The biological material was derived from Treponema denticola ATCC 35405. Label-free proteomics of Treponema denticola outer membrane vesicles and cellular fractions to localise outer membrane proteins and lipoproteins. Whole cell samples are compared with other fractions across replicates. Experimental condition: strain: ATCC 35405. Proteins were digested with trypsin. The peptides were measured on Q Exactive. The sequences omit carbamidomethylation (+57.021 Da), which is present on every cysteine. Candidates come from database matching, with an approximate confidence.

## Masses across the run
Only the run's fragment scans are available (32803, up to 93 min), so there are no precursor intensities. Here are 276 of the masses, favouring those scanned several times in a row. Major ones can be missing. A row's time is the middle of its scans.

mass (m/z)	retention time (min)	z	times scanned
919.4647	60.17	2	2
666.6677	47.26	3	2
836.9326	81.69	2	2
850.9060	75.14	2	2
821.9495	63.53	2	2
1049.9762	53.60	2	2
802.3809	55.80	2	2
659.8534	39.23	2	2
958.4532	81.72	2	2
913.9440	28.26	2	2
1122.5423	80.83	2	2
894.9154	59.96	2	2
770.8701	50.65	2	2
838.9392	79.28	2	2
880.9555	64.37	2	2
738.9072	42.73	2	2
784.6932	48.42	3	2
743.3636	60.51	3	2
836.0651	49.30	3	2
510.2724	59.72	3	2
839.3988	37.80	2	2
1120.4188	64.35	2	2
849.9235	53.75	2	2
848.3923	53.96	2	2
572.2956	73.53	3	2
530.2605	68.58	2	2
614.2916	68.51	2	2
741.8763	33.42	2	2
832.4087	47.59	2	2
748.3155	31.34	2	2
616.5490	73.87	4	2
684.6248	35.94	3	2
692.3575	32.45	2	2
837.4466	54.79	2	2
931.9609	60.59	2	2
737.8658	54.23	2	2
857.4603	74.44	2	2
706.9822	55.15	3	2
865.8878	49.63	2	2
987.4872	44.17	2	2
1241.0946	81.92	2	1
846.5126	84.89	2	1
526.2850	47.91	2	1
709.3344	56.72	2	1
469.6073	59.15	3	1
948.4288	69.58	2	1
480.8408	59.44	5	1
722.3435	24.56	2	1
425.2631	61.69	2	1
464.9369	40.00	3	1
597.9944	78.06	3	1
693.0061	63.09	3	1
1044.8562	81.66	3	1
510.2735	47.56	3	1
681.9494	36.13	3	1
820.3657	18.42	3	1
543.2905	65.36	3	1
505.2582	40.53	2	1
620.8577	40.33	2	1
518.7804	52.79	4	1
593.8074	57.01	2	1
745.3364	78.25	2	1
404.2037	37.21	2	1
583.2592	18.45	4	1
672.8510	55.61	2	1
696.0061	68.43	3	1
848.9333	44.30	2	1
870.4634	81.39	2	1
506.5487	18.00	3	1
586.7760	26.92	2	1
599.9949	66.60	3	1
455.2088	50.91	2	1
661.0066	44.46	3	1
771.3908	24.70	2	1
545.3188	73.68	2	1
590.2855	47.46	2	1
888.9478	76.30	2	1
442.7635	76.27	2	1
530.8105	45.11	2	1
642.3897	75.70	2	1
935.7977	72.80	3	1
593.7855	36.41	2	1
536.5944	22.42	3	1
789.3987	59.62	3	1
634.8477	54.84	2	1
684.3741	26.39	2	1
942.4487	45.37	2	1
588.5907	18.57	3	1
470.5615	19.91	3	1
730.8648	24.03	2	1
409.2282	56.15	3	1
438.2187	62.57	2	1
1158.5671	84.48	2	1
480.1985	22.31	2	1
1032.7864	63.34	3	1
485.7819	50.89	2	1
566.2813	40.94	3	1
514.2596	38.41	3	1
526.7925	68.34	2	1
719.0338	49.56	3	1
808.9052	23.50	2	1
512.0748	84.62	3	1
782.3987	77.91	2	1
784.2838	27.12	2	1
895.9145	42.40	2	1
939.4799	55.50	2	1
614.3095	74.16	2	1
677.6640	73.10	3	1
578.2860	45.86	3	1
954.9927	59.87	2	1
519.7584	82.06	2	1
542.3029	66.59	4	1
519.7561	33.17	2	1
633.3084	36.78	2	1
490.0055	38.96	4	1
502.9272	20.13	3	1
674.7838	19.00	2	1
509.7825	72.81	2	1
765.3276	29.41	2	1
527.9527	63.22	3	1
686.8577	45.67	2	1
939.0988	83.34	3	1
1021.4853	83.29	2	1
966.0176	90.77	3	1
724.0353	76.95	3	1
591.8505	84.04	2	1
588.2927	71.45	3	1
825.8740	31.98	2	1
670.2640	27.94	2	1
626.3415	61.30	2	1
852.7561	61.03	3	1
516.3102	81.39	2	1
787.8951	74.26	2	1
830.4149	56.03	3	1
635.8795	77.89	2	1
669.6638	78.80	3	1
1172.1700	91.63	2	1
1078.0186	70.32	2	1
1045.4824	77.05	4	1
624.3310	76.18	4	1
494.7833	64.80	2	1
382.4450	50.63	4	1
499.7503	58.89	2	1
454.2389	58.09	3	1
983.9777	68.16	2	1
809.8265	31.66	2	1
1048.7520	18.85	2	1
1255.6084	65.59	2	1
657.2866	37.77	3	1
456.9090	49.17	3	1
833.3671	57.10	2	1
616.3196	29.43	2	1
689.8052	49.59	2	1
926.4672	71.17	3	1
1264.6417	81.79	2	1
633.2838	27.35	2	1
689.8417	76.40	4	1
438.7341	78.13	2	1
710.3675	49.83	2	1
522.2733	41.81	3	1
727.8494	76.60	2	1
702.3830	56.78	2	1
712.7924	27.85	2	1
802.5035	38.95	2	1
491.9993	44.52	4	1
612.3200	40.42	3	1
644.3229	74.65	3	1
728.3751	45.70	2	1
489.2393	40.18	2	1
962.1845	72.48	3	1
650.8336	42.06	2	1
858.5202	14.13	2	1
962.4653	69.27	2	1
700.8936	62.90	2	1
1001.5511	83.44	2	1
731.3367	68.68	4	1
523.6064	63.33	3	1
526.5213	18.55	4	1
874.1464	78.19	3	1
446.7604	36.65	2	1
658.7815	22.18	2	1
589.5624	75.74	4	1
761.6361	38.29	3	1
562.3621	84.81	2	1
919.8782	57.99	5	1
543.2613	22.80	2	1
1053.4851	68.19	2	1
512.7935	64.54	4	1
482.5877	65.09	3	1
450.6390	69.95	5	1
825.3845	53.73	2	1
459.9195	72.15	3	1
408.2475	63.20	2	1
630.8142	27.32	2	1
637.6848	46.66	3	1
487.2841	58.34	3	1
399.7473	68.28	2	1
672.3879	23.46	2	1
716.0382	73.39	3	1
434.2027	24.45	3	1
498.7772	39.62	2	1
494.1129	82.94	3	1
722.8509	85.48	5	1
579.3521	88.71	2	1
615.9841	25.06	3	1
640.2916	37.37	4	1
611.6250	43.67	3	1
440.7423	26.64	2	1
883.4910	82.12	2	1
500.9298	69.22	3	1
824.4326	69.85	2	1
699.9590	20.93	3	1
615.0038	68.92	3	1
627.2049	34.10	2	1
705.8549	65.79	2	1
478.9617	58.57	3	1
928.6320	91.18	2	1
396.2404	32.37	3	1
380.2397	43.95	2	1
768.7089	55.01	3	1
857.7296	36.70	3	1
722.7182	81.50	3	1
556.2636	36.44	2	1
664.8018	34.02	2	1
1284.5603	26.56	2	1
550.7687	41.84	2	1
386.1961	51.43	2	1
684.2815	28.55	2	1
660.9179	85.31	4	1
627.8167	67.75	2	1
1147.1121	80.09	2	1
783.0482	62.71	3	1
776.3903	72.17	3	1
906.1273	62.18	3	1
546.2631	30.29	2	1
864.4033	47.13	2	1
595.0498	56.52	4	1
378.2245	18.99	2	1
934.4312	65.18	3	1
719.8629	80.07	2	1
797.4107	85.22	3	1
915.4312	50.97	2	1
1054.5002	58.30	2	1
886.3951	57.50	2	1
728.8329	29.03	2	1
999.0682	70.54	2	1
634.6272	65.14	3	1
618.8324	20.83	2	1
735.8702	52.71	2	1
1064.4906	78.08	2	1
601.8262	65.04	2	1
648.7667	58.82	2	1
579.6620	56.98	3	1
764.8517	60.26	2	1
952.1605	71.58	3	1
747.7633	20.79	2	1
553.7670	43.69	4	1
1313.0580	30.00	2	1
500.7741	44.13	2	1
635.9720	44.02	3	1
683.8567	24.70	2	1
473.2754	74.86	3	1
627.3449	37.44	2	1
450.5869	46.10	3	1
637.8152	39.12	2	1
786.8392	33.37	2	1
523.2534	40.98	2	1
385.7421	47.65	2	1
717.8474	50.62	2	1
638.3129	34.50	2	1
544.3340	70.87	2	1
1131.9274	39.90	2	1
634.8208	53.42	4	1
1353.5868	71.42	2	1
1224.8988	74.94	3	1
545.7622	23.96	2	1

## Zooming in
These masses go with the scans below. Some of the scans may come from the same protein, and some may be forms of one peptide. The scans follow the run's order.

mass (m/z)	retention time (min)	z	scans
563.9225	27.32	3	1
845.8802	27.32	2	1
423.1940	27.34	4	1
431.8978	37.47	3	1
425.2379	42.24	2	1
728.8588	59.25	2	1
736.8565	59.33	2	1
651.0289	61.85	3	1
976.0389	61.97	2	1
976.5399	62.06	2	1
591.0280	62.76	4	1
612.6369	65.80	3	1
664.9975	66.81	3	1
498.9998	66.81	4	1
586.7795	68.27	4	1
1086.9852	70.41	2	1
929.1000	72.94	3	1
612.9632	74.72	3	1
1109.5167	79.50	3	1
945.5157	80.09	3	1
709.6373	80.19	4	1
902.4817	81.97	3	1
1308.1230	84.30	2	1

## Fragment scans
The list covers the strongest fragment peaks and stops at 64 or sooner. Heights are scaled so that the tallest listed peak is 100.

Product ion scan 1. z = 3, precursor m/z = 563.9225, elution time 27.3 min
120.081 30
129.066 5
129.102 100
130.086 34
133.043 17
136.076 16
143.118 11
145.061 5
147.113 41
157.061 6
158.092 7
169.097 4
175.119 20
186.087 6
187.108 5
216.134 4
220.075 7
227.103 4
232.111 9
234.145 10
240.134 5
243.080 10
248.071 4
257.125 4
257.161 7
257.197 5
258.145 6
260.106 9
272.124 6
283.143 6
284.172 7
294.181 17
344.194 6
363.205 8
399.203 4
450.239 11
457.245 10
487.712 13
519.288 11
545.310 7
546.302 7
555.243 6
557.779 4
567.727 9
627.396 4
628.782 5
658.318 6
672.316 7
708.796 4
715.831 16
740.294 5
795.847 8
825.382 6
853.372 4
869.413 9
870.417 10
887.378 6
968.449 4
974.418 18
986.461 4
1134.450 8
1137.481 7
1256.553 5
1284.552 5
Marked peaks:
  147.113 y1
  294.181 y2
  457.245 y3
  986.461 y7
  557.779 y8++
  672.316 y11++
  715.831 y12++
  795.847 y13++
  260.106 b2
  129.102 y1-H2O
  130.086 y1-NH3
  555.243 y4-NH3
  968.449 y7-H2O
  232.111 a2
  120.081 imm(F)
  133.043 imm(C(cam))
  136.076 imm(Y)
Leading candidate: VCSGGDKEREDYFK
Estimated probability: 0.99
From: Oligopeptidase F (pepF, Q73JD6)

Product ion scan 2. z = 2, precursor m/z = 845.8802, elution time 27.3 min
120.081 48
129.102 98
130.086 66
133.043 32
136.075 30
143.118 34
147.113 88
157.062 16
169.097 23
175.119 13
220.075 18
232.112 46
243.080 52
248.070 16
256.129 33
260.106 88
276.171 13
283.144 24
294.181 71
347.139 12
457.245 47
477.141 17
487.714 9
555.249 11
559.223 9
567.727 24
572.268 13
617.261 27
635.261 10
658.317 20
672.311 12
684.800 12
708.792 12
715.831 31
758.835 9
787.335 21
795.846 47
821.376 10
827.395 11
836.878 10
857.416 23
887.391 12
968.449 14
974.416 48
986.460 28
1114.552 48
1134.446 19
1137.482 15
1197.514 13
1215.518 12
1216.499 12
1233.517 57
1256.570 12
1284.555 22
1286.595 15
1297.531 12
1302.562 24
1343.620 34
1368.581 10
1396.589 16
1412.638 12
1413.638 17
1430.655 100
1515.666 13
Marked peaks:
  147.113 y1
  294.181 y2
  457.245 y3
  572.268 y4
  857.416 y6
  986.460 y7
  1114.552 y8
  1286.595 y10
  1343.620 y11
  672.311 y11++
  1430.655 y12
  715.831 y12++
  795.846 y13++
  260.106 b2
  347.139 b3
  1233.517 b11
  617.261 b11++
  1396.589 b12
  129.102 y1-H2O
  130.086 y1-NH3
  276.171 y2-H2O
  555.249 y4-NH3
  968.449 y7-H2O
  1412.638 y12-H2O
  1413.638 y12-NH3
  787.335 y13-NH3++
  1216.499 b11-NH3
  232.112 a2
  1368.581 a12
  220.075 internal-CS-CO
  248.070 internal-CS
  120.081 imm(F)
  133.043 imm(C(cam))
  136.075 imm(Y)
Leading candidate: VCSGGDKEREDYFK with an M+1 precursor
Estimated probability: 0.99
From: Oligopeptidase F (pepF, Q73JD6)

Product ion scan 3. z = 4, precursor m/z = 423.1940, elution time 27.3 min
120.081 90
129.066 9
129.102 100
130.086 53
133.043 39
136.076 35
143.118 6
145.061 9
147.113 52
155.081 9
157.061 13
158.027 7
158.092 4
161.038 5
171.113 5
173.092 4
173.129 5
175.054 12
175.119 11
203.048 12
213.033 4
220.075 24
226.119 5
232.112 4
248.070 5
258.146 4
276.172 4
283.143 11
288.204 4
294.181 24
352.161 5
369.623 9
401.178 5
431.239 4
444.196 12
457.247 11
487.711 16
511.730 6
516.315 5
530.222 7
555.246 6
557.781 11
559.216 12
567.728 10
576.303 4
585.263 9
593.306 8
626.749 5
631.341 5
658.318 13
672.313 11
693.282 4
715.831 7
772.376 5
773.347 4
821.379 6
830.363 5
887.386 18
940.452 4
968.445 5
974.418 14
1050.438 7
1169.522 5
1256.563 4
The same neutral mass as scan 1, in a different charge state and at about the same time. Shared peaks include scan 1's y1, y2, y3, y8++, y11++ and y12++.
Marked peaks:
  147.113 y1
  294.181 y2
  457.247 y3
  557.781 y8++
  672.313 y11++
  715.831 y12++
  129.102 y1-H2O
  130.086 y1-NH3
  276.172 y2-H2O
  555.246 y4-NH3
  968.445 y7-H2O
  232.112 a2
  401.178 internal-RED
  530.222 internal-ERED
  120.081 imm(F)
  133.043 imm(C(cam))
  136.076 imm(Y)
Leading candidate: VCSGGDKEREDYFK
Estimated probability: 0.90
From: Oligopeptidase F (pepF, Q73JD6)

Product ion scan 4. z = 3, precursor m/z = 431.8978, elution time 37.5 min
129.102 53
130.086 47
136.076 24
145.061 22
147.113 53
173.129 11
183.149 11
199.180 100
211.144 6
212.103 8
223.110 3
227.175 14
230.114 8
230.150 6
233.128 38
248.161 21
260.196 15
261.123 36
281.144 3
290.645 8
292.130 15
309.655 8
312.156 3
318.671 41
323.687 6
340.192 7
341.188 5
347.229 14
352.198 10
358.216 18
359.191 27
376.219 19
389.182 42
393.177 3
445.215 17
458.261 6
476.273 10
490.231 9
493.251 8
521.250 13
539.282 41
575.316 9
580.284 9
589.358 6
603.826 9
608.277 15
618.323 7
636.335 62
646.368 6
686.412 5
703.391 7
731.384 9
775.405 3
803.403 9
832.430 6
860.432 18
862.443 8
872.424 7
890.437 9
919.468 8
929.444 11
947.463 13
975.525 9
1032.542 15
Marked peaks:
  147.113 y1
  260.196 y2
  347.229 y3
  476.273 y4
  589.358 y5
  686.412 y6
  575.316 y10++
  603.826 y11++
  145.061 b2
  445.215 b5
  223.110 b5++
  608.277 b6
  947.463 b9
  129.102 y1-H2O
  130.086 y1-NH3
  458.261 y4-H2O
  929.444 b9-H2O
  580.284 a6
  919.468 a9
  136.076 imm(Y)
Leading candidate: SGGSRYPIESLK
Estimated probability: 0.99
From: Oligopeptidase F (pepF, Q73JD6)

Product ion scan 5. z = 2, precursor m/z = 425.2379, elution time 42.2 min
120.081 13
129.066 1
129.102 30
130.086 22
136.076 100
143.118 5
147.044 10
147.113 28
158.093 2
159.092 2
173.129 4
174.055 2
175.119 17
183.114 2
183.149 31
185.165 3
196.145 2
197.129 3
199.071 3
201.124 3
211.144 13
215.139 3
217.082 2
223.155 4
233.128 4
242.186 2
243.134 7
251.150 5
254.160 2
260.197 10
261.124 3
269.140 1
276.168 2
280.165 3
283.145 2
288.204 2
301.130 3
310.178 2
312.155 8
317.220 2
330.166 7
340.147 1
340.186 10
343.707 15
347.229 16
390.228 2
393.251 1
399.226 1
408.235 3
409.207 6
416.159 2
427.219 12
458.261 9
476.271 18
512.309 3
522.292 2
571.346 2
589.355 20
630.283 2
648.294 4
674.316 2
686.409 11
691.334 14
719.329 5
Compared with scan 4, the neutral mass is about 444.21 Da lighter. Recurring here: scan 4's y1, y2, y3, y4, y5 and y6.
Marked peaks:
  147.113 y1
  260.197 y2
  347.229 y3
  476.271 y4
  589.355 y5
  686.409 y6
  343.707 y6++
  261.124 b2
  129.102 y1-H2O
  130.086 y1-NH3
  242.186 y2-H2O
  458.261 y4-H2O
  571.346 y5-H2O
  233.128 a2
  173.129 internal-SL-CO
  183.114 internal-SL-H2O
  183.149 internal-PI-CO
  199.071 internal-ES-H2O
  201.124 internal-SL
  211.144 internal-PI
  215.139 internal-IE-CO
  217.082 internal-ES
  243.134 internal-IE
  312.155 internal-IES-H2O
  330.166 internal-IES
  340.186 internal-PIE
  427.219 internal-PIES
  136.076 imm(Y)
Leading candidate: YPIESLK
Estimated probability: 0.98
From: Oligopeptidase F (pepF, Q73JD6)

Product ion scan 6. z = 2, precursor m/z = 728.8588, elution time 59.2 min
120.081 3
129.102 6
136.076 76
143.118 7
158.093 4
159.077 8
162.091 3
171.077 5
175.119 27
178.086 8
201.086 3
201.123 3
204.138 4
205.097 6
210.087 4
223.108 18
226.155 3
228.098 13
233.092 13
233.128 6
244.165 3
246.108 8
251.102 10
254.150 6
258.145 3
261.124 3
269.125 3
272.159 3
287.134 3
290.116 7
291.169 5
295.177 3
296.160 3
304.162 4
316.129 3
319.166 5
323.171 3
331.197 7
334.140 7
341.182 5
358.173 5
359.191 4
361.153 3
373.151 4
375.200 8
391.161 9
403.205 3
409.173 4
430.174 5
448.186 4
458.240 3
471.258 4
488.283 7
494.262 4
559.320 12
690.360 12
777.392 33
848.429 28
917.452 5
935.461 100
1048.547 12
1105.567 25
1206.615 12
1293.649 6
Marked peaks:
  175.119 y1
  304.162 y2
  375.200 y3
  488.283 y4
  559.320 y5
  690.360 y6
  777.392 y7
  848.429 y8
  935.461 y9
  1048.547 y10
  1105.567 y11
  1206.615 y12
  1293.649 y13
  251.102 b2
  409.173 b4
  158.093 y1-NH3
  287.134 y2-NH3
  358.173 y3-NH3
  471.258 y4-NH3
  917.452 y9-H2O
  233.092 b2-H2O
  334.140 b3-H2O
  391.161 b4-H2O
  223.108 a2
  159.077 internal-TG
  201.086 internal-AE
  201.123 internal-IS
  228.098 internal-STG-H2O
  246.108 internal-STG
  254.150 internal-TGI-H2O
  258.145 internal-GIS
  272.159 internal-TGI
  290.116 internal-ASM
  359.191 internal-STGI
  361.153 internal-ASMA
  136.076 imm(Y)
Leading candidate: YSTGISASMALAER
Estimated probability: 0.99
From: Oligopeptidase F (pepF, Q73JD6)

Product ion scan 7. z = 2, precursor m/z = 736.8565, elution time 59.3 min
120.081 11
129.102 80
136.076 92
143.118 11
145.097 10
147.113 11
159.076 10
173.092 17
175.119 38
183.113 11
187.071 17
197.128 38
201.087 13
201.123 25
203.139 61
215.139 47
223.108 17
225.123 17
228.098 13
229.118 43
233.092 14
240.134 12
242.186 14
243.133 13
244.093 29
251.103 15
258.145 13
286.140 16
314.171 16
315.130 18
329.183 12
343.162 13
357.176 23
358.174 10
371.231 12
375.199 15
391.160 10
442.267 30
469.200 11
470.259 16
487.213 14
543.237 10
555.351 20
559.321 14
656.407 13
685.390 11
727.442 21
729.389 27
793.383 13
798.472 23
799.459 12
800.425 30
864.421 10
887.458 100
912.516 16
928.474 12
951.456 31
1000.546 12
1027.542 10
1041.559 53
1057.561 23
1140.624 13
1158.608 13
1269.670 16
Against scan 6, this peptide measures about 16.00 Da heavier. Shared peaks include that scan's b2, y1, y3 and y5. Moved by the same mass: that scan's y7 to 793.383, y8 to 864.421, y9 to 951.456.
Marked peaks:
  175.119 y1
  375.199 y3
  559.321 y5
  793.383 y7
  864.421 y8
  951.456 y9
  251.103 b2
  358.174 y3-NH3
  729.389 y7-CH4SO
  800.425 y8-CH4SO
  887.458 y9-CH4SO
  1000.546 y10-CH4SO
  1057.561 y11-CH4SO
  1158.608 y12-CH4SO
  233.092 b2-H2O
  391.160 b4-H2O
  223.108 a2
  136.076 imm(Y)
Leading candidate: YSTGISASM[Oxidation]ALAER
Estimated probability: 0.99
From: Oligopeptidase F (pepF, Q73JD6)
Likely interfering peptide: IKEAITAAGGEVEIA (2+, m/z 736.40): y2 203.139, b2 242.186, b3 371.231, b4 442.267, b5 555.351, b8 798.472, b10 912.516, b11 1041.559, b12 1140.624, b13 1269.670

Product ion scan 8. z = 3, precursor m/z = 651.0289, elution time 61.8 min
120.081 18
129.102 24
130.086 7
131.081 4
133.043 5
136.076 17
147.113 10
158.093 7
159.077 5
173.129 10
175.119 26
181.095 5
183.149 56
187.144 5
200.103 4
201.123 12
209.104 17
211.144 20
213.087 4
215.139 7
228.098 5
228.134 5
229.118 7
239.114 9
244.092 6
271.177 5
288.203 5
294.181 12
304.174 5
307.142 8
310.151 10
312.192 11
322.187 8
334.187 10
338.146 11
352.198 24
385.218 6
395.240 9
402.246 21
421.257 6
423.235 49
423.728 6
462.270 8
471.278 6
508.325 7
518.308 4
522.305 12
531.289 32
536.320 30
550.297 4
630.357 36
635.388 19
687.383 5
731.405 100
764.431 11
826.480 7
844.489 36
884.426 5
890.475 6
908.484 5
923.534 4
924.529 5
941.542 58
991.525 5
Marked peaks:
  175.119 y1
  288.203 y2
  402.246 y3
  531.289 y4
  630.357 y5
  731.405 y6
  844.489 y7
  941.542 y8
  471.278 y8++
  215.139 b2
  352.198 b3
  423.235 b4
  536.320 b5
  635.388 b6
  764.431 b7
  908.484 b9
  158.093 y1-NH3
  271.177 y2-NH3
  385.218 y3-NH3
  826.480 y7-H2O
  923.534 y8-H2O
  462.270 y8-H2O++
  334.187 b3-H2O
  518.308 b5-H2O
  890.475 b9-H2O
  991.525 b10-H2O
  187.144 a2
  395.240 a4
  508.325 a5
  131.081 internal-GT-CO
  159.077 internal-GT
  173.129 internal-TV-CO
  183.149 internal-PL-CO
  201.123 internal-TV
  209.104 internal-HA
  211.144 internal-PL
  228.134 internal-NL
  229.118 internal-VE
  239.114 internal-TH
  244.092 internal-EN
  294.181 internal-TPL-H2O
  310.151 internal-THA
  312.192 internal-TPL
  322.187 internal-HAL
  421.257 internal-HALV
Leading candidate: ITHALVESGTPLTVENLR with an M+1 precursor
Estimated probability: 0.99
From: Oligopeptidase F (pepF, Q73JD6)

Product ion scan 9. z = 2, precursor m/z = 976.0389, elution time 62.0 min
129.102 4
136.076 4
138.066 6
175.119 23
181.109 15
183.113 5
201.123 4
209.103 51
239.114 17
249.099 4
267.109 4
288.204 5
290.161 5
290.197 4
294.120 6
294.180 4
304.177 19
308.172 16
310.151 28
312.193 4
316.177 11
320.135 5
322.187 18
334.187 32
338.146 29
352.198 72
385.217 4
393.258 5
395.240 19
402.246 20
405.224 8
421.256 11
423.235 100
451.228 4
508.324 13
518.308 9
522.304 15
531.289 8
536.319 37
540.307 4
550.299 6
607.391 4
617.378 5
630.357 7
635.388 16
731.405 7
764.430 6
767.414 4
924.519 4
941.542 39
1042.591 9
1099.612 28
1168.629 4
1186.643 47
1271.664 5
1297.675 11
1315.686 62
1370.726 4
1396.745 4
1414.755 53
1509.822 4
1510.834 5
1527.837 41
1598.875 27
Marked peaks:
  175.119 y1
  288.204 y2
  402.246 y3
  531.289 y4
  630.357 y5
  731.405 y6
  941.542 y8
  1042.591 y9
  1099.612 y10
  1186.643 y11
  1315.686 y12
  1414.755 y13
  1527.837 y14
  1598.875 y15
  352.198 b3
  423.235 b4
  536.319 b5
  635.388 b6
  764.430 b7
  385.217 y3-NH3
  924.519 y8-NH3
  1168.629 y11-H2O
  1297.675 y12-H2O
  1396.745 y13-H2O
  1509.822 y14-H2O
  334.187 b3-H2O
  405.224 b4-H2O
  518.308 b5-H2O
  617.378 b6-H2O
  395.240 a4
  508.324 a5
  607.391 a6
  181.109 internal-HA-CO
  183.113 internal-TV-H2O
  201.123 internal-TV
  209.103 internal-HA
  239.114 internal-TH
  294.180 internal-TPL-H2O
  310.151 internal-THA
  312.193 internal-TPL
  322.187 internal-HAL
  421.256 internal-HALV
  540.307 internal-PLTVE
  1510.834 y14-H2O 13C
Leading candidate: ITHALVESGTPLTVENLR with an M+1 precursor
Estimated probability: 0.99
From: Oligopeptidase F (pepF, Q73JD6)

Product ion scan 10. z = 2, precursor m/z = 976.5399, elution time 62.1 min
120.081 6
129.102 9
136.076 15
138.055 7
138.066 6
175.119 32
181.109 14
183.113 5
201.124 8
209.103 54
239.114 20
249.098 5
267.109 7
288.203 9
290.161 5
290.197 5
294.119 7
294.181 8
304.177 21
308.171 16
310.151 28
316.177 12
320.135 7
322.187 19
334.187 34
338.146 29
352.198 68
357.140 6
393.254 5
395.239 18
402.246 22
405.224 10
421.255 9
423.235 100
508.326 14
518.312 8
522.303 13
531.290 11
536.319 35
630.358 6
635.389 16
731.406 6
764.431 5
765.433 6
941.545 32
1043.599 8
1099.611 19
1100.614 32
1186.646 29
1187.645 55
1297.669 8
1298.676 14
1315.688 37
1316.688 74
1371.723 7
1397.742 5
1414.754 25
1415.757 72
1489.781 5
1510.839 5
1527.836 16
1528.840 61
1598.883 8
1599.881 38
Marked peaks:
  175.119 y1
  288.203 y2
  402.246 y3
  531.290 y4
  630.358 y5
  731.406 y6
  941.545 y8
  1099.611 y10
  1186.646 y11
  1315.688 y12
  1414.754 y13
  1527.836 y14
  1598.883 y15
  352.198 b3
  423.235 b4
  536.319 b5
  635.389 b6
  764.431 b7
  1297.669 y12-H2O
  334.187 b3-H2O
  405.224 b4-H2O
  518.312 b5-H2O
  395.239 a4
  508.326 a5
  181.109 internal-HA-CO
  183.113 internal-TV-H2O
  201.124 internal-TV
  209.103 internal-HA
  239.114 internal-TH
  310.151 internal-THA
  322.187 internal-HAL
  421.255 internal-HALV
  765.433 b7 13C
  1100.614 y10 13C
  1187.645 y11 13C
  1298.676 y12-H2O 13C
  1316.688 y12 13C
  1415.757 y13 13C
  1528.840 y14 13C
  1599.881 y15 13C
Leading candidate: ITHALVESGTPLTVENLR with an M+2 precursor
Estimated probability: 0.99
From: Oligopeptidase F (pepF, Q73JD6)

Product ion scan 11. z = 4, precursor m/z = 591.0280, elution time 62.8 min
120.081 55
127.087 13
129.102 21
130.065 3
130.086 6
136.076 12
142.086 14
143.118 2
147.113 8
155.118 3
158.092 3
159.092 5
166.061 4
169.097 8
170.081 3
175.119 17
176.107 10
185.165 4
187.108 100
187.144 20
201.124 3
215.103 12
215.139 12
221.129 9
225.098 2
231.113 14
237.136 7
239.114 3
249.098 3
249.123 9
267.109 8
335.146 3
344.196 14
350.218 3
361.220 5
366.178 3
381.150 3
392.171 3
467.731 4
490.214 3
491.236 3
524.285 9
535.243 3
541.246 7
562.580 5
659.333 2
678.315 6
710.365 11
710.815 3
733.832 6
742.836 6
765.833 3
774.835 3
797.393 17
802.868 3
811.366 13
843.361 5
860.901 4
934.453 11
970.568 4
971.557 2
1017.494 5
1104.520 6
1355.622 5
Marked peaks:
  175.119 y1
  361.220 y3
  524.285 y4
  710.365 y5
  797.393 y6
  934.453 y7
  467.731 y7++
  541.246 y8++
  774.835 y13++
  843.361 y14++
  562.580 y14+++
  215.103 b2
  158.092 y1-NH3
  344.196 y3-NH3
  1017.494 y8-CH4SO
  1104.520 y9-CH4SO
  1355.622 y12-CH4SO
  742.836 y13-CH4SO++
  765.833 y13-H2O++
  811.366 y14-CH4SO++
  187.108 a2
  187.144 internal-TL-CO
  215.139 internal-TL
  221.129 internal-FT-CO
  225.098 internal-HS
  231.113 internal-FT-H2O
  237.136 internal-VH
  239.114 internal-HE-CO
  249.098 internal-HE-H2O
  249.123 internal-FT
  267.109 internal-HE
  350.218 internal-LVH
  366.178 internal-VHE
  381.150 internal-HEGG
  120.081 imm(F)
  136.076 imm(Y)
  159.092 imm(W)
Leading candidate: DVFTLVHEGGHSM[Oxidation]HSWYSVR with an M+1 precursor
Estimated probability: 0.98
From: Oligopeptidase F (pepF, Q73JD6)

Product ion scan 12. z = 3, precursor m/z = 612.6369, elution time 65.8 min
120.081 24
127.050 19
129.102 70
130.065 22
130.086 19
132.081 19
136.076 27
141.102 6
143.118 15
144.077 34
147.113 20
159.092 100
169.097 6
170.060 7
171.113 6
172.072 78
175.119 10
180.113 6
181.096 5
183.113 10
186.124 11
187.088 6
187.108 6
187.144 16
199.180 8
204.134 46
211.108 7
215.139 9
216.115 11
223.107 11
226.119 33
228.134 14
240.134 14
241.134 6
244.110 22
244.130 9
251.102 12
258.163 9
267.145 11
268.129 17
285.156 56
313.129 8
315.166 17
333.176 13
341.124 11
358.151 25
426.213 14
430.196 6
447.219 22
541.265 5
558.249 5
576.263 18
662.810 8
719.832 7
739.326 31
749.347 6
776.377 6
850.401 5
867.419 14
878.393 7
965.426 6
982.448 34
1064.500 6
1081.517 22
Marked peaks:
  147.113 y1
  204.134 y2
  333.176 y3
  447.219 y4
  576.263 y5
  739.326 y6
  867.419 y7
  982.448 y8
  1081.517 y9
  541.265 y9++
  662.810 y11++
  719.832 y12++
  776.377 y13++
  172.072 b2
  285.156 b3
  129.102 y1-H2O
  130.086 y1-NH3
  186.124 y2-H2O
  187.108 y2-NH3
  315.166 y3-H2O
  430.196 y4-NH3
  558.249 y5-H2O
  850.401 y7-NH3
  965.426 y8-NH3
  1064.500 y9-NH3
  267.145 b3-H2O
  268.129 b3-NH3
  144.077 a2
  143.118 internal-GL-CO
  171.113 internal-GL
  216.115 internal-GW-CO
  228.134 internal-LN
  244.110 internal-GW
  244.130 internal-DK
  358.151 internal-NGW
  136.076 imm(Y)
  159.092 imm(W)
Leading candidate: NGLLNGWVDKYENEGK
Estimated probability: 0.99
From: Oligopeptidase F (pepF, Q73JD6)

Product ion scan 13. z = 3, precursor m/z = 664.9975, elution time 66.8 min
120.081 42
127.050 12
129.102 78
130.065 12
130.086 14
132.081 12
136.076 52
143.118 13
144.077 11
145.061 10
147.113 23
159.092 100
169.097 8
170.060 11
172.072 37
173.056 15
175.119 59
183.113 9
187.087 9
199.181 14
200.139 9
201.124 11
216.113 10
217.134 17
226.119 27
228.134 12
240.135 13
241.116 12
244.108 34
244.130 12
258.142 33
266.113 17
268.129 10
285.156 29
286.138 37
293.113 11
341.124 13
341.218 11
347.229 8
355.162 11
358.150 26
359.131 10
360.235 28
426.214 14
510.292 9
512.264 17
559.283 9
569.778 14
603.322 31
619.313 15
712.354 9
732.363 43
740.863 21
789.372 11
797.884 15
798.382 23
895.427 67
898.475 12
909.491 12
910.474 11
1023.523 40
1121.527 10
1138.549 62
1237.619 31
Marked peaks:
  175.119 y1
  360.235 y3
  603.322 y5
  732.363 y6
  895.427 y7
  1023.523 y8
  512.264 y8++
  1138.549 y9
  569.778 y9++
  1237.619 y10
  619.313 y10++
  712.354 y11++
  740.863 y12++
  797.884 y13++
  173.056 b2
  286.138 b3
  1121.527 y9-NH3
  789.372 y13-NH3++
  268.129 b3-H2O
  145.061 a2
  258.142 a3
  144.077 internal-NG-CO
  172.072 internal-NG
  200.139 internal-LN-CO
  216.113 internal-GW-CO
  228.134 internal-LN
  244.108 internal-GW
  244.130 internal-DK
  285.156 internal-LNG
  293.113 internal-YE
  341.218 internal-LLN
  358.150 internal-NGW
  136.076 imm(Y)
  159.092 imm(W)
  798.382 y13++ 13C
Leading candidate: N[Deamidated]GLLNGWVDKYENEGKR
Estimated probability: 0.65
Competing matches: NGLLN[Deamidated]GWVDKYENEGKR (prob. 0.20)
From: Oligopeptidase F (pepF, Q73JD6)

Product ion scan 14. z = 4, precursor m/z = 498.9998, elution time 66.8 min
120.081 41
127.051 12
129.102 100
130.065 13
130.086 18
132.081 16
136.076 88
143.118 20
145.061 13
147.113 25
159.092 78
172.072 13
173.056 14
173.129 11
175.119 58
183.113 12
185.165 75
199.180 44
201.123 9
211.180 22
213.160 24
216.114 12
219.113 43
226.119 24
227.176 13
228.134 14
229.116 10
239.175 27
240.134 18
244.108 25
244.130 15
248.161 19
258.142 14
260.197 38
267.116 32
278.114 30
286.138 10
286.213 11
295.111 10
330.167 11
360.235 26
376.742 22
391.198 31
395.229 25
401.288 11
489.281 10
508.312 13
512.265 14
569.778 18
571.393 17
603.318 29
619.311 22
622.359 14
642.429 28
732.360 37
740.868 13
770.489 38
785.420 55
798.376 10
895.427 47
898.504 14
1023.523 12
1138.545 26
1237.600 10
Marked peaks:
  175.119 y1
  360.235 y3
  489.281 y4
  603.318 y5
  732.360 y6
  895.427 y7
  1023.523 y8
  512.265 y8++
  1138.545 y9
  569.778 y9++
  619.311 y10++
  740.868 y12++
  798.376 y13++
  172.072 b2
  286.138 internal-LN[Deamidated]G
  136.076 imm(Y)
  159.092 imm(W)
Leading candidate: NGLLN[Deamidated]GWVDKYENEGKR
Estimated probability: 0.60
Competing matches: N[Deamidated]GLLNGWVDKYENEGKR (prob. 0.30)
From: Oligopeptidase F (pepF, Q73JD6)

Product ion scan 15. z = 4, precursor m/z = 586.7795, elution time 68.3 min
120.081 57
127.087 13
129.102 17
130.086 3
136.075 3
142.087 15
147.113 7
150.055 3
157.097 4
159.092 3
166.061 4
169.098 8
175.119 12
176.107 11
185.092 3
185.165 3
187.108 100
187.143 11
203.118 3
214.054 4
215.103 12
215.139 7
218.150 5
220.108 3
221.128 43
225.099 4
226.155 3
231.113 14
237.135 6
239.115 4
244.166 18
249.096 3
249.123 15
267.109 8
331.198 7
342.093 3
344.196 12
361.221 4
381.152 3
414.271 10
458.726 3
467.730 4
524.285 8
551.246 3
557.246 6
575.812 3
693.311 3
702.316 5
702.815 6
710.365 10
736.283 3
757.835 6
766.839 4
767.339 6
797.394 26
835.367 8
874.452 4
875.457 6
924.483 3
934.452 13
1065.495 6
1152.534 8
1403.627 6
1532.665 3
Marked peaks:
  175.119 y1
  361.221 y3
  524.285 y4
  710.365 y5
  797.394 y6
  934.452 y7
  467.730 y7++
  1065.495 y8
  1152.534 y9
  1403.627 y12
  702.316 y12++
  1532.665 y13
  766.839 y13++
  835.367 y14++
  557.246 y14+++
  215.103 b2
  344.196 y3-NH3
  458.726 y7-H2O++
  693.311 y12-H2O++
  757.835 y13-H2O++
  187.108 a2
  187.143 internal-TL-CO
  215.139 internal-TL
  221.128 internal-FT-CO
  225.099 internal-HS
  231.113 internal-FT-H2O
  237.135 internal-VH
  239.115 internal-HE-CO
  249.096 internal-HE-H2O
  249.123 internal-FT
  267.109 internal-HE
  381.152 internal-HEGG
  120.081 imm(F)
  136.075 imm(Y)
  159.092 imm(W)
  702.815 y12++ 13C
  767.339 y13++ 13C
Leading candidate: DVFTLVHEGGHSMHSWYSVR
Estimated probability: 0.99
From: Oligopeptidase F (pepF, Q73JD6)

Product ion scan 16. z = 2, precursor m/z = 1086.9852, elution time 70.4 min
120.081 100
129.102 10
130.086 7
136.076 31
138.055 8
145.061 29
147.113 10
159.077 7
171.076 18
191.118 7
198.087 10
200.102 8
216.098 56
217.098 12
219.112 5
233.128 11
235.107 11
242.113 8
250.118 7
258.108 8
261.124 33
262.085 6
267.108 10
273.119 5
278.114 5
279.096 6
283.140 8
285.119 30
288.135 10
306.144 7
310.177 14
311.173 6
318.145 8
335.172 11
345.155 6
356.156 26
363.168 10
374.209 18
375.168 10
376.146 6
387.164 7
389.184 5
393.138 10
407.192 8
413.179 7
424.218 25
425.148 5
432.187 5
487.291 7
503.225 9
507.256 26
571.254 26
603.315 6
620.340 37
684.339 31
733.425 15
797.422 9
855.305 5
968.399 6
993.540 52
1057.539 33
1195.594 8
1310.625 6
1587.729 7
Marked peaks:
  147.113 y1
  310.177 y2
  424.218 y3
  571.254 y4
  684.339 y5
  797.422 y6
  1057.539 y8
  145.061 b2
  216.098 b3
  363.168 b4
  129.102 y1-H2O
  130.086 y1-NH3
  407.192 y3-NH3
  507.256 y4-CH4SO
  620.340 y5-CH4SO
  733.425 y6-CH4SO
  993.540 y8-CH4SO
  1195.594 y10-CH4SO
  1310.625 y11-CH4SO
  1587.729 y14-CH4SO
  198.087 b3-H2O
  345.155 b4-H2O
  432.187 b5-H2O
  503.225 b6-H2O
  335.172 a4
  159.077 internal-SA
  191.118 internal-AF-CO
  217.098 internal-FS-H2O
  219.112 internal-AF
  233.128 internal-PY-CO
  235.107 internal-FS
  250.118 internal-NY-CO
  261.124 internal-PY
  262.085 internal-M[Oxidation]N
  273.119 internal-SAGG
  278.114 internal-NY
  279.096 internal-YD
  288.135 internal-AFS-H2O
  306.144 internal-AFS
  374.209 internal-PYI
  375.168 internal-LM[Oxidation]N
  393.138 internal-GGYD
  425.148 internal-M[Oxidation]NY
  487.291 internal-PYIL
  120.081 imm(F)
  136.076 imm(Y)
Leading candidate: SGAFSAGGYDSDPYILM[Oxidation]NYK with an M+1 precursor
Estimated probability: 0.99
From: Oligopeptidase F (pepF, Q73JD6)

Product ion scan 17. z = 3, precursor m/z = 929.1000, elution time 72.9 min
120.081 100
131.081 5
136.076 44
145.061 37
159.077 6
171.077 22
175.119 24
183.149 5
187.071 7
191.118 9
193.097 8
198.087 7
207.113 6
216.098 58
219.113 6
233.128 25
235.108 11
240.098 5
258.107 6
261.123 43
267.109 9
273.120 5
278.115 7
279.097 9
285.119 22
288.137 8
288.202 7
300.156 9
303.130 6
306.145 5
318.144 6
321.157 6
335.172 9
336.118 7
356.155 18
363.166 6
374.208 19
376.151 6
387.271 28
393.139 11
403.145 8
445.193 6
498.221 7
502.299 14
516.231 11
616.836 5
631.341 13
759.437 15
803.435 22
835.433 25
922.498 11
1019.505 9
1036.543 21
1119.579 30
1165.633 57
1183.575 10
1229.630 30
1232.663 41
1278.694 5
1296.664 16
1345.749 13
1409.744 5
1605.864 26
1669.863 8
Marked peaks:
  175.119 y1
  288.202 y2
  387.271 y3
  502.299 y4
  631.341 y5
  759.437 y6
  922.498 y7
  1036.543 y8
  1183.575 y9
  1296.664 y10
  1409.744 y11
  1669.863 y13
  835.433 y13++
  145.061 b2
  216.098 b3
  363.166 b4
  1119.579 y9-CH4SO
  1232.663 y10-CH4SO
  1345.749 y11-CH4SO
  1605.864 y13-CH4SO
  803.435 y13-CH4SO++
  198.087 b3-H2O
  335.172 a4
  131.081 internal-SA-CO
  159.077 internal-SA
  191.118 internal-AF-CO
  207.113 internal-FS-CO
  219.113 internal-AF
  233.128 internal-PY-CO
  235.108 internal-FS
  261.123 internal-PY
  273.120 internal-SAGG
  278.115 internal-NY
  279.097 internal-YD
  288.137 internal-AFS-H2O
  306.145 internal-AFS
  336.118 internal-GYD
  374.208 internal-PYI
  376.151 internal-DPY
  393.139 internal-GGYD
  120.081 imm(F)
  136.076 imm(Y)
Leading candidate: SGAFSAGGYDSDPYILM[Oxidation]NYKEDVIR with an M+1 precursor
Estimated probability: 0.99
From: Oligopeptidase F (pepF, Q73JD6)

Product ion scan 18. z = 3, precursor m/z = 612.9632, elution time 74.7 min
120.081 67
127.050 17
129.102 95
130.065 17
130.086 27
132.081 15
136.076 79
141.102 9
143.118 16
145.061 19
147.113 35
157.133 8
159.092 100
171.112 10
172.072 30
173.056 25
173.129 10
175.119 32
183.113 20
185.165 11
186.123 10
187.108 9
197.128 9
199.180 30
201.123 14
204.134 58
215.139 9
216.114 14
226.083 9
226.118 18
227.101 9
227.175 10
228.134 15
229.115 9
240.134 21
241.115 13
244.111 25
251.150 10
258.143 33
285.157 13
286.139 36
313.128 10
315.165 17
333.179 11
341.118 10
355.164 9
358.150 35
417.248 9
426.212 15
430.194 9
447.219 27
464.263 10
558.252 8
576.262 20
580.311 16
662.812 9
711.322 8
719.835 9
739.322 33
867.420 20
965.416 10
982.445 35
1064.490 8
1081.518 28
Against scan 12, the neutral mass is about 0.98 Da heavier. Recurring here: scan 12's y4, y5, y6, y7, y8, y9, y11++ and y12++. Moved by the same mass: scan 12's b2 to 173.056, b3 to 286.139.
Marked peaks:
  147.113 y1
  204.134 y2
  333.179 y3
  447.219 y4
  576.262 y5
  739.322 y6
  867.420 y7
  982.445 y8
  1081.518 y9
  662.812 y11++
  719.835 y12++
  173.056 b2
  286.139 b3
  129.102 y1-H2O
  130.086 y1-NH3
  186.123 y2-H2O
  187.108 y2-NH3
  315.165 y3-H2O
  430.194 y4-NH3
  558.252 y5-H2O
  965.416 y8-NH3
  1064.490 y9-NH3
  711.322 y12-NH3++
  145.061 a2
  258.143 a3
  143.118 internal-GL-CO
  171.112 internal-GL
  172.072 internal-NG
  199.180 internal-LL-CO
  227.175 internal-LL
  228.134 internal-LN
  285.157 internal-LNG
  358.150 internal-NGW
  136.076 imm(Y)
  159.092 imm(W)
Leading candidate: N[Deamidated]GLLNGWVDKYENEGK
Estimated probability: 0.95
From: Oligopeptidase F (pepF, Q73JD6)

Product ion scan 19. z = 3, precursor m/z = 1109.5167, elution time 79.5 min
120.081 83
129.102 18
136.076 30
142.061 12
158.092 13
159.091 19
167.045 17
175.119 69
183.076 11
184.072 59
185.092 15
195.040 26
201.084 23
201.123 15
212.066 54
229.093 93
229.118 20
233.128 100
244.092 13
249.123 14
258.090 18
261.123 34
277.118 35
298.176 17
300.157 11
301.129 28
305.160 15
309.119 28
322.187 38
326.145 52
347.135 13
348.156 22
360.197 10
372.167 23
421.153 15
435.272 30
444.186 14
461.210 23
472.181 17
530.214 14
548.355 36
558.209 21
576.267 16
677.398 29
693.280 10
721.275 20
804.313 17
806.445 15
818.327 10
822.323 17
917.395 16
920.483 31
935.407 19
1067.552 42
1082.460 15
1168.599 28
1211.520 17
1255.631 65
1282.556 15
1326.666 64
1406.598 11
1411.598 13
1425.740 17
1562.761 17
Marked peaks:
  175.119 y1
  322.187 y2
  435.272 y3
  548.355 y4
  677.398 y5
  806.445 y6
  920.483 y7
  1067.552 y8
  1168.599 y9
  1255.631 y10
  1326.666 y11
  1425.740 y12
  229.093 b2
  326.145 b3
  158.092 y1-NH3
  305.160 y2-NH3
  212.066 b2-NH3
  309.119 b3-NH3
  472.181 b4-NH3
  201.123 internal-EV-CO
  229.118 internal-EV
  233.128 internal-PY-CO
  244.092 internal-NE
  249.123 internal-TF
  258.090 internal-PC
  261.123 internal-PY
  277.118 internal-FE
  300.157 internal-AEV
  301.129 internal-YH
  348.156 internal-FEA
  421.153 internal-YPC
  558.209 internal-PCYH
  721.275 internal-PCYHY
  818.327 internal-PYPCYH
  822.323 internal-PCYHYT
  120.081 imm(F)
  136.076 imm(Y)
Leading candidate: NNPYPCYHYTIFEAEVASTFNEELLFR with an M+2 precursor
Estimated probability: 0.99
From: Oligopeptidase F (pepF, Q73JD6)

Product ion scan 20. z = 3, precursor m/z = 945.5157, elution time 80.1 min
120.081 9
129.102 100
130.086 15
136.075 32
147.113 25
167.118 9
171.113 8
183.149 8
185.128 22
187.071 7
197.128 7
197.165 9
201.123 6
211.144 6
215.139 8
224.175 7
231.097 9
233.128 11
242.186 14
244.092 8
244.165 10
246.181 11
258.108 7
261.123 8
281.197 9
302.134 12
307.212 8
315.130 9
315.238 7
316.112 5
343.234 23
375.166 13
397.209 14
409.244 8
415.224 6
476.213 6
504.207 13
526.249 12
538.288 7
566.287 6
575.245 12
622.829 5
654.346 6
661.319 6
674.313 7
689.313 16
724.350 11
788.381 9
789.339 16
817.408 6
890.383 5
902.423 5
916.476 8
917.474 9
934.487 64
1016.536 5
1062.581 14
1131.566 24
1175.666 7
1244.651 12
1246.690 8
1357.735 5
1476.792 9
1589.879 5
Marked peaks:
  147.113 y1
  246.181 y2
  409.244 y3
  538.288 y4
  724.350 y6
  934.487 y8
  1062.581 y9
  1175.666 y10
  1476.792 y13
  1589.879 y14
  242.186 b2
  343.234 b3
  917.474 b8
  1016.536 b9
  1131.566 b10
  566.287 b10++
  1244.651 b11
  622.829 b11++
  1357.735 b12
  129.102 y1-H2O
  130.086 y1-NH3
  916.476 y8-H2O
  224.175 b2-H2O
  315.238 a3
  171.113 internal-AV
  183.149 internal-PL-CO
  185.128 internal-AL
  187.071 internal-GE
  197.128 internal-IT-H2O
  211.144 internal-PL
  215.139 internal-IT
  231.097 internal-TE
  233.128 internal-PY-CO
  244.092 internal-NE
  261.123 internal-PY
  302.134 internal-TEA
  315.130 internal-NEA
  316.112 internal-GEE
  375.166 internal-PYN
  397.209 internal-PLGE
  476.213 internal-TPYN
  504.207 internal-PYNE
  526.249 internal-PLGEE
  575.245 internal-PYNEA
  674.313 internal-PYNEAV
  689.313 internal-PLGEEY
  136.075 imm(Y)
Leading candidate: KITPYNEAVDIITEALKPLGEEYVK with an M+1 precursor
Estimated probability: 0.99
From: Oligopeptidase F (pepF, Q73JD6)

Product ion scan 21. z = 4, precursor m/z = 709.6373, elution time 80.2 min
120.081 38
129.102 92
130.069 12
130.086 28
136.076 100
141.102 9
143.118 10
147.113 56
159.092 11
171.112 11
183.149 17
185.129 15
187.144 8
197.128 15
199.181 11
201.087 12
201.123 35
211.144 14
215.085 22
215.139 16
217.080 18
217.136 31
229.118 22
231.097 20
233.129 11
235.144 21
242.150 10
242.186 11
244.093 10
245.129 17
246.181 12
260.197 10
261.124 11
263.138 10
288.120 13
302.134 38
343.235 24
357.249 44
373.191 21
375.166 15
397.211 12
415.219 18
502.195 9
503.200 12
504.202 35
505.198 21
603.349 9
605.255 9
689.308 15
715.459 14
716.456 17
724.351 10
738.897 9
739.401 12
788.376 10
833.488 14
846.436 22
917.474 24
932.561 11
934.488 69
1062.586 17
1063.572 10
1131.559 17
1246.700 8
Marked peaks:
  147.113 y1
  246.181 y2
  724.351 y6
  934.488 y8
  1062.586 y9
  1246.700 y11
  738.897 y13++
  242.186 b2
  343.235 b3
  603.349 b5
  846.436 b7
  917.474 b8
  1131.559 b10
  129.102 y1-H2O
  130.086 y1-NH3
  302.134 internal-TEA
  375.166 internal-PYN
  397.211 internal-PLGE
  415.219 internal-ITEA
  136.076 imm(Y)
  739.401 y13++ 13C
Leading candidate: KITPYNEAVDIITEALKPLGEEYVK with an M+2 precursor
Estimated probability: 0.99
From: Oligopeptidase F (pepF, Q73JD6)

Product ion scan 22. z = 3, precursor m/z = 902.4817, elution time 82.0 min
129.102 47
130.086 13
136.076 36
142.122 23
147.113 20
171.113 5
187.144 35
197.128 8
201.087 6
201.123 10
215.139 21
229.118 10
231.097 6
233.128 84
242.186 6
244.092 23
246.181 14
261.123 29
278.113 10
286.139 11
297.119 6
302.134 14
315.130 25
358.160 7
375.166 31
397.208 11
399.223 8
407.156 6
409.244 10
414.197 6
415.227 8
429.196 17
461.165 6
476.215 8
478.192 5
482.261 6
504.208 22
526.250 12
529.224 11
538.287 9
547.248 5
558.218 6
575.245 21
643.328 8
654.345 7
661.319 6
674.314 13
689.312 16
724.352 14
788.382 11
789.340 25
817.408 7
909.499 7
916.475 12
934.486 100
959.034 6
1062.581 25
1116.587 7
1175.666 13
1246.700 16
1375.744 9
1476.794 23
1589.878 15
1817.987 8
Marked peaks:
  147.113 y1
  246.181 y2
  409.244 y3
  538.287 y4
  724.352 y6
  934.486 y8
  1062.581 y9
  1175.666 y10
  1246.700 y11
  1375.744 y12
  1476.794 y13
  1589.878 y14
  1817.987 y16
  909.499 y16++
  959.034 y17++
  215.139 b2
  129.102 y1-H2O
  130.086 y1-NH3
  916.475 y8-H2O
  197.128 b2-H2O
  187.144 a2
  171.113 internal-AV
  201.087 internal-EA
  201.123 internal-DI-CO
  229.118 internal-DI
  231.097 internal-TE
  233.128 internal-PY-CO
  242.186 internal-LK
  244.092 internal-NE
  261.123 internal-PY
  278.113 internal-YN
  286.139 internal-AVD
  297.119 internal-NEA-H2O
  302.134 internal-TEA
  315.130 internal-NEA
  375.166 internal-PYN
  397.208 internal-PLGE
  399.223 internal-AVDI
  407.156 internal-YNE
  414.197 internal-NEAV
  429.196 internal-LGEE
  476.215 internal-TPYN
  478.192 internal-YNEA
  504.208 internal-PYNE
  526.250 internal-PLGEE
  575.245 internal-PYNEA
  674.314 internal-PYNEAV
  689.312 internal-PLGEEY
  136.076 imm(Y)
Leading candidate: ITPYNEAVDIITEALKPLGEEYVK
Estimated probability: 0.99
From: Oligopeptidase F (pepF, Q73JD6)

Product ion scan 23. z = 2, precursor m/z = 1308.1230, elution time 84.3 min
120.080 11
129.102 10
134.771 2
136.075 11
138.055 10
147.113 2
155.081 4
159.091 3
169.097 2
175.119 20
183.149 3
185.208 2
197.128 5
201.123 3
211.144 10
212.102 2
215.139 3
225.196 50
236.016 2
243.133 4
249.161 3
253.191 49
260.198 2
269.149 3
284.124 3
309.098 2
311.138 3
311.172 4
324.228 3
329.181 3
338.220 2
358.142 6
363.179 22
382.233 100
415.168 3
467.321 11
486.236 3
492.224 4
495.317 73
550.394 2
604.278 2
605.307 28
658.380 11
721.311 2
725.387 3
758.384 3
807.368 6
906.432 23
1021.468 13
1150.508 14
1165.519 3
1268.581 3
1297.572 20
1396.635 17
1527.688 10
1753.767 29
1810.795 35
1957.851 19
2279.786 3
Marked peaks:
  175.119 y1
  363.179 y3
  492.224 y4
  605.307 y5
  807.368 y7
  906.432 y8
  1021.468 y9
  1150.508 y10
  1297.572 y11
  1396.635 y12
  1527.688 y13
  1753.767 y15
  1810.795 y16
  1957.851 y17
  253.191 b2
  382.233 b3
  495.317 b4
  658.380 b5
  225.196 a2
  467.321 a4
  155.081 internal-GP
  215.139 internal-LE-CO
  243.133 internal-LE
  284.124 internal-GPE
  311.138 internal-YF
  358.142 internal-PEM
  604.278 internal-PEMVF
  120.080 imm(F)
  136.075 imm(Y)
Leading candidate: [Delta:H(2)C(2)]-LLELYFGPEMVFEDVSDLEGMR
Estimated probability: 0.90
From: Oligopeptidase F (pepF, Q73JD6)

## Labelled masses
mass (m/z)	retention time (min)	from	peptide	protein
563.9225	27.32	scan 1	VCSGGDKEREDYFK	pepF
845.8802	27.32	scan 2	VCSGGDKEREDYFK with an M+1 precursor	pepF
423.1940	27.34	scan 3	VCSGGDKEREDYFK	pepF
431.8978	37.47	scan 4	SGGSRYPIESLK	pepF
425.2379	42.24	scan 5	YPIESLK	pepF
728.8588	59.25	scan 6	YSTGISASMALAER	pepF
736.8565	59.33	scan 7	YSTGISASM[Oxidation]ALAER	pepF
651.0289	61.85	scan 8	ITHALVESGTPLTVENLR with an M+1 precursor	pepF
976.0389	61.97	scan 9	ITHALVESGTPLTVENLR with an M+1 precursor	pepF
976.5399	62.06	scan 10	ITHALVESGTPLTVENLR with an M+2 precursor	pepF
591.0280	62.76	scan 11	DVFTLVHEGGHSM[Oxidation]HSWYSVR with an M+1 precursor	pepF
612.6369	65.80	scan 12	NGLLNGWVDKYENEGK	pepF
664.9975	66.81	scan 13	N[Deamidated]GLLNGWVDKYENEGKR (uncertain)	pepF
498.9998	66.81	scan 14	NGLLN[Deamidated]GWVDKYENEGKR (uncertain)	pepF
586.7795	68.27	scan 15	DVFTLVHEGGHSMHSWYSVR	pepF
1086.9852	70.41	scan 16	SGAFSAGGYDSDPYILM[Oxidation]NYK with an M+1 precursor	pepF
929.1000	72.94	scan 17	SGAFSAGGYDSDPYILM[Oxidation]NYKEDVIR with an M+1 precursor	pepF
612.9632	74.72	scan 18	N[Deamidated]GLLNGWVDKYENEGK	pepF
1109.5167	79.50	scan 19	NNPYPCYHYTIFEAEVASTFNEELLFR with an M+2 precursor	pepF
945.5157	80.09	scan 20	KITPYNEAVDIITEALKPLGEEYVK with an M+1 precursor	pepF
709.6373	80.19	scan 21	KITPYNEAVDIITEALKPLGEEYVK with an M+2 precursor	pepF
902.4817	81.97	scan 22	ITPYNEAVDIITEALKPLGEEYVK	pepF
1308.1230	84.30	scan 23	[Delta:H(2)C(2)]-LLELYFGPEMVFEDVSDLEGMR	pepF

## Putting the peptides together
- Scans 1, 2, 3, 4, 5, 6, 7, 8, 9, 10, 11, 12, 13, 14, 15, 16, 17, 18, 19, 20, 21, 22 and 23: 14 peptides of Oligopeptidase F (pepF, Q73JD6). These scans cover residues 340-364, 368-456, 495-512, 518-539, 552-579 and 583-594 of its 629 residues.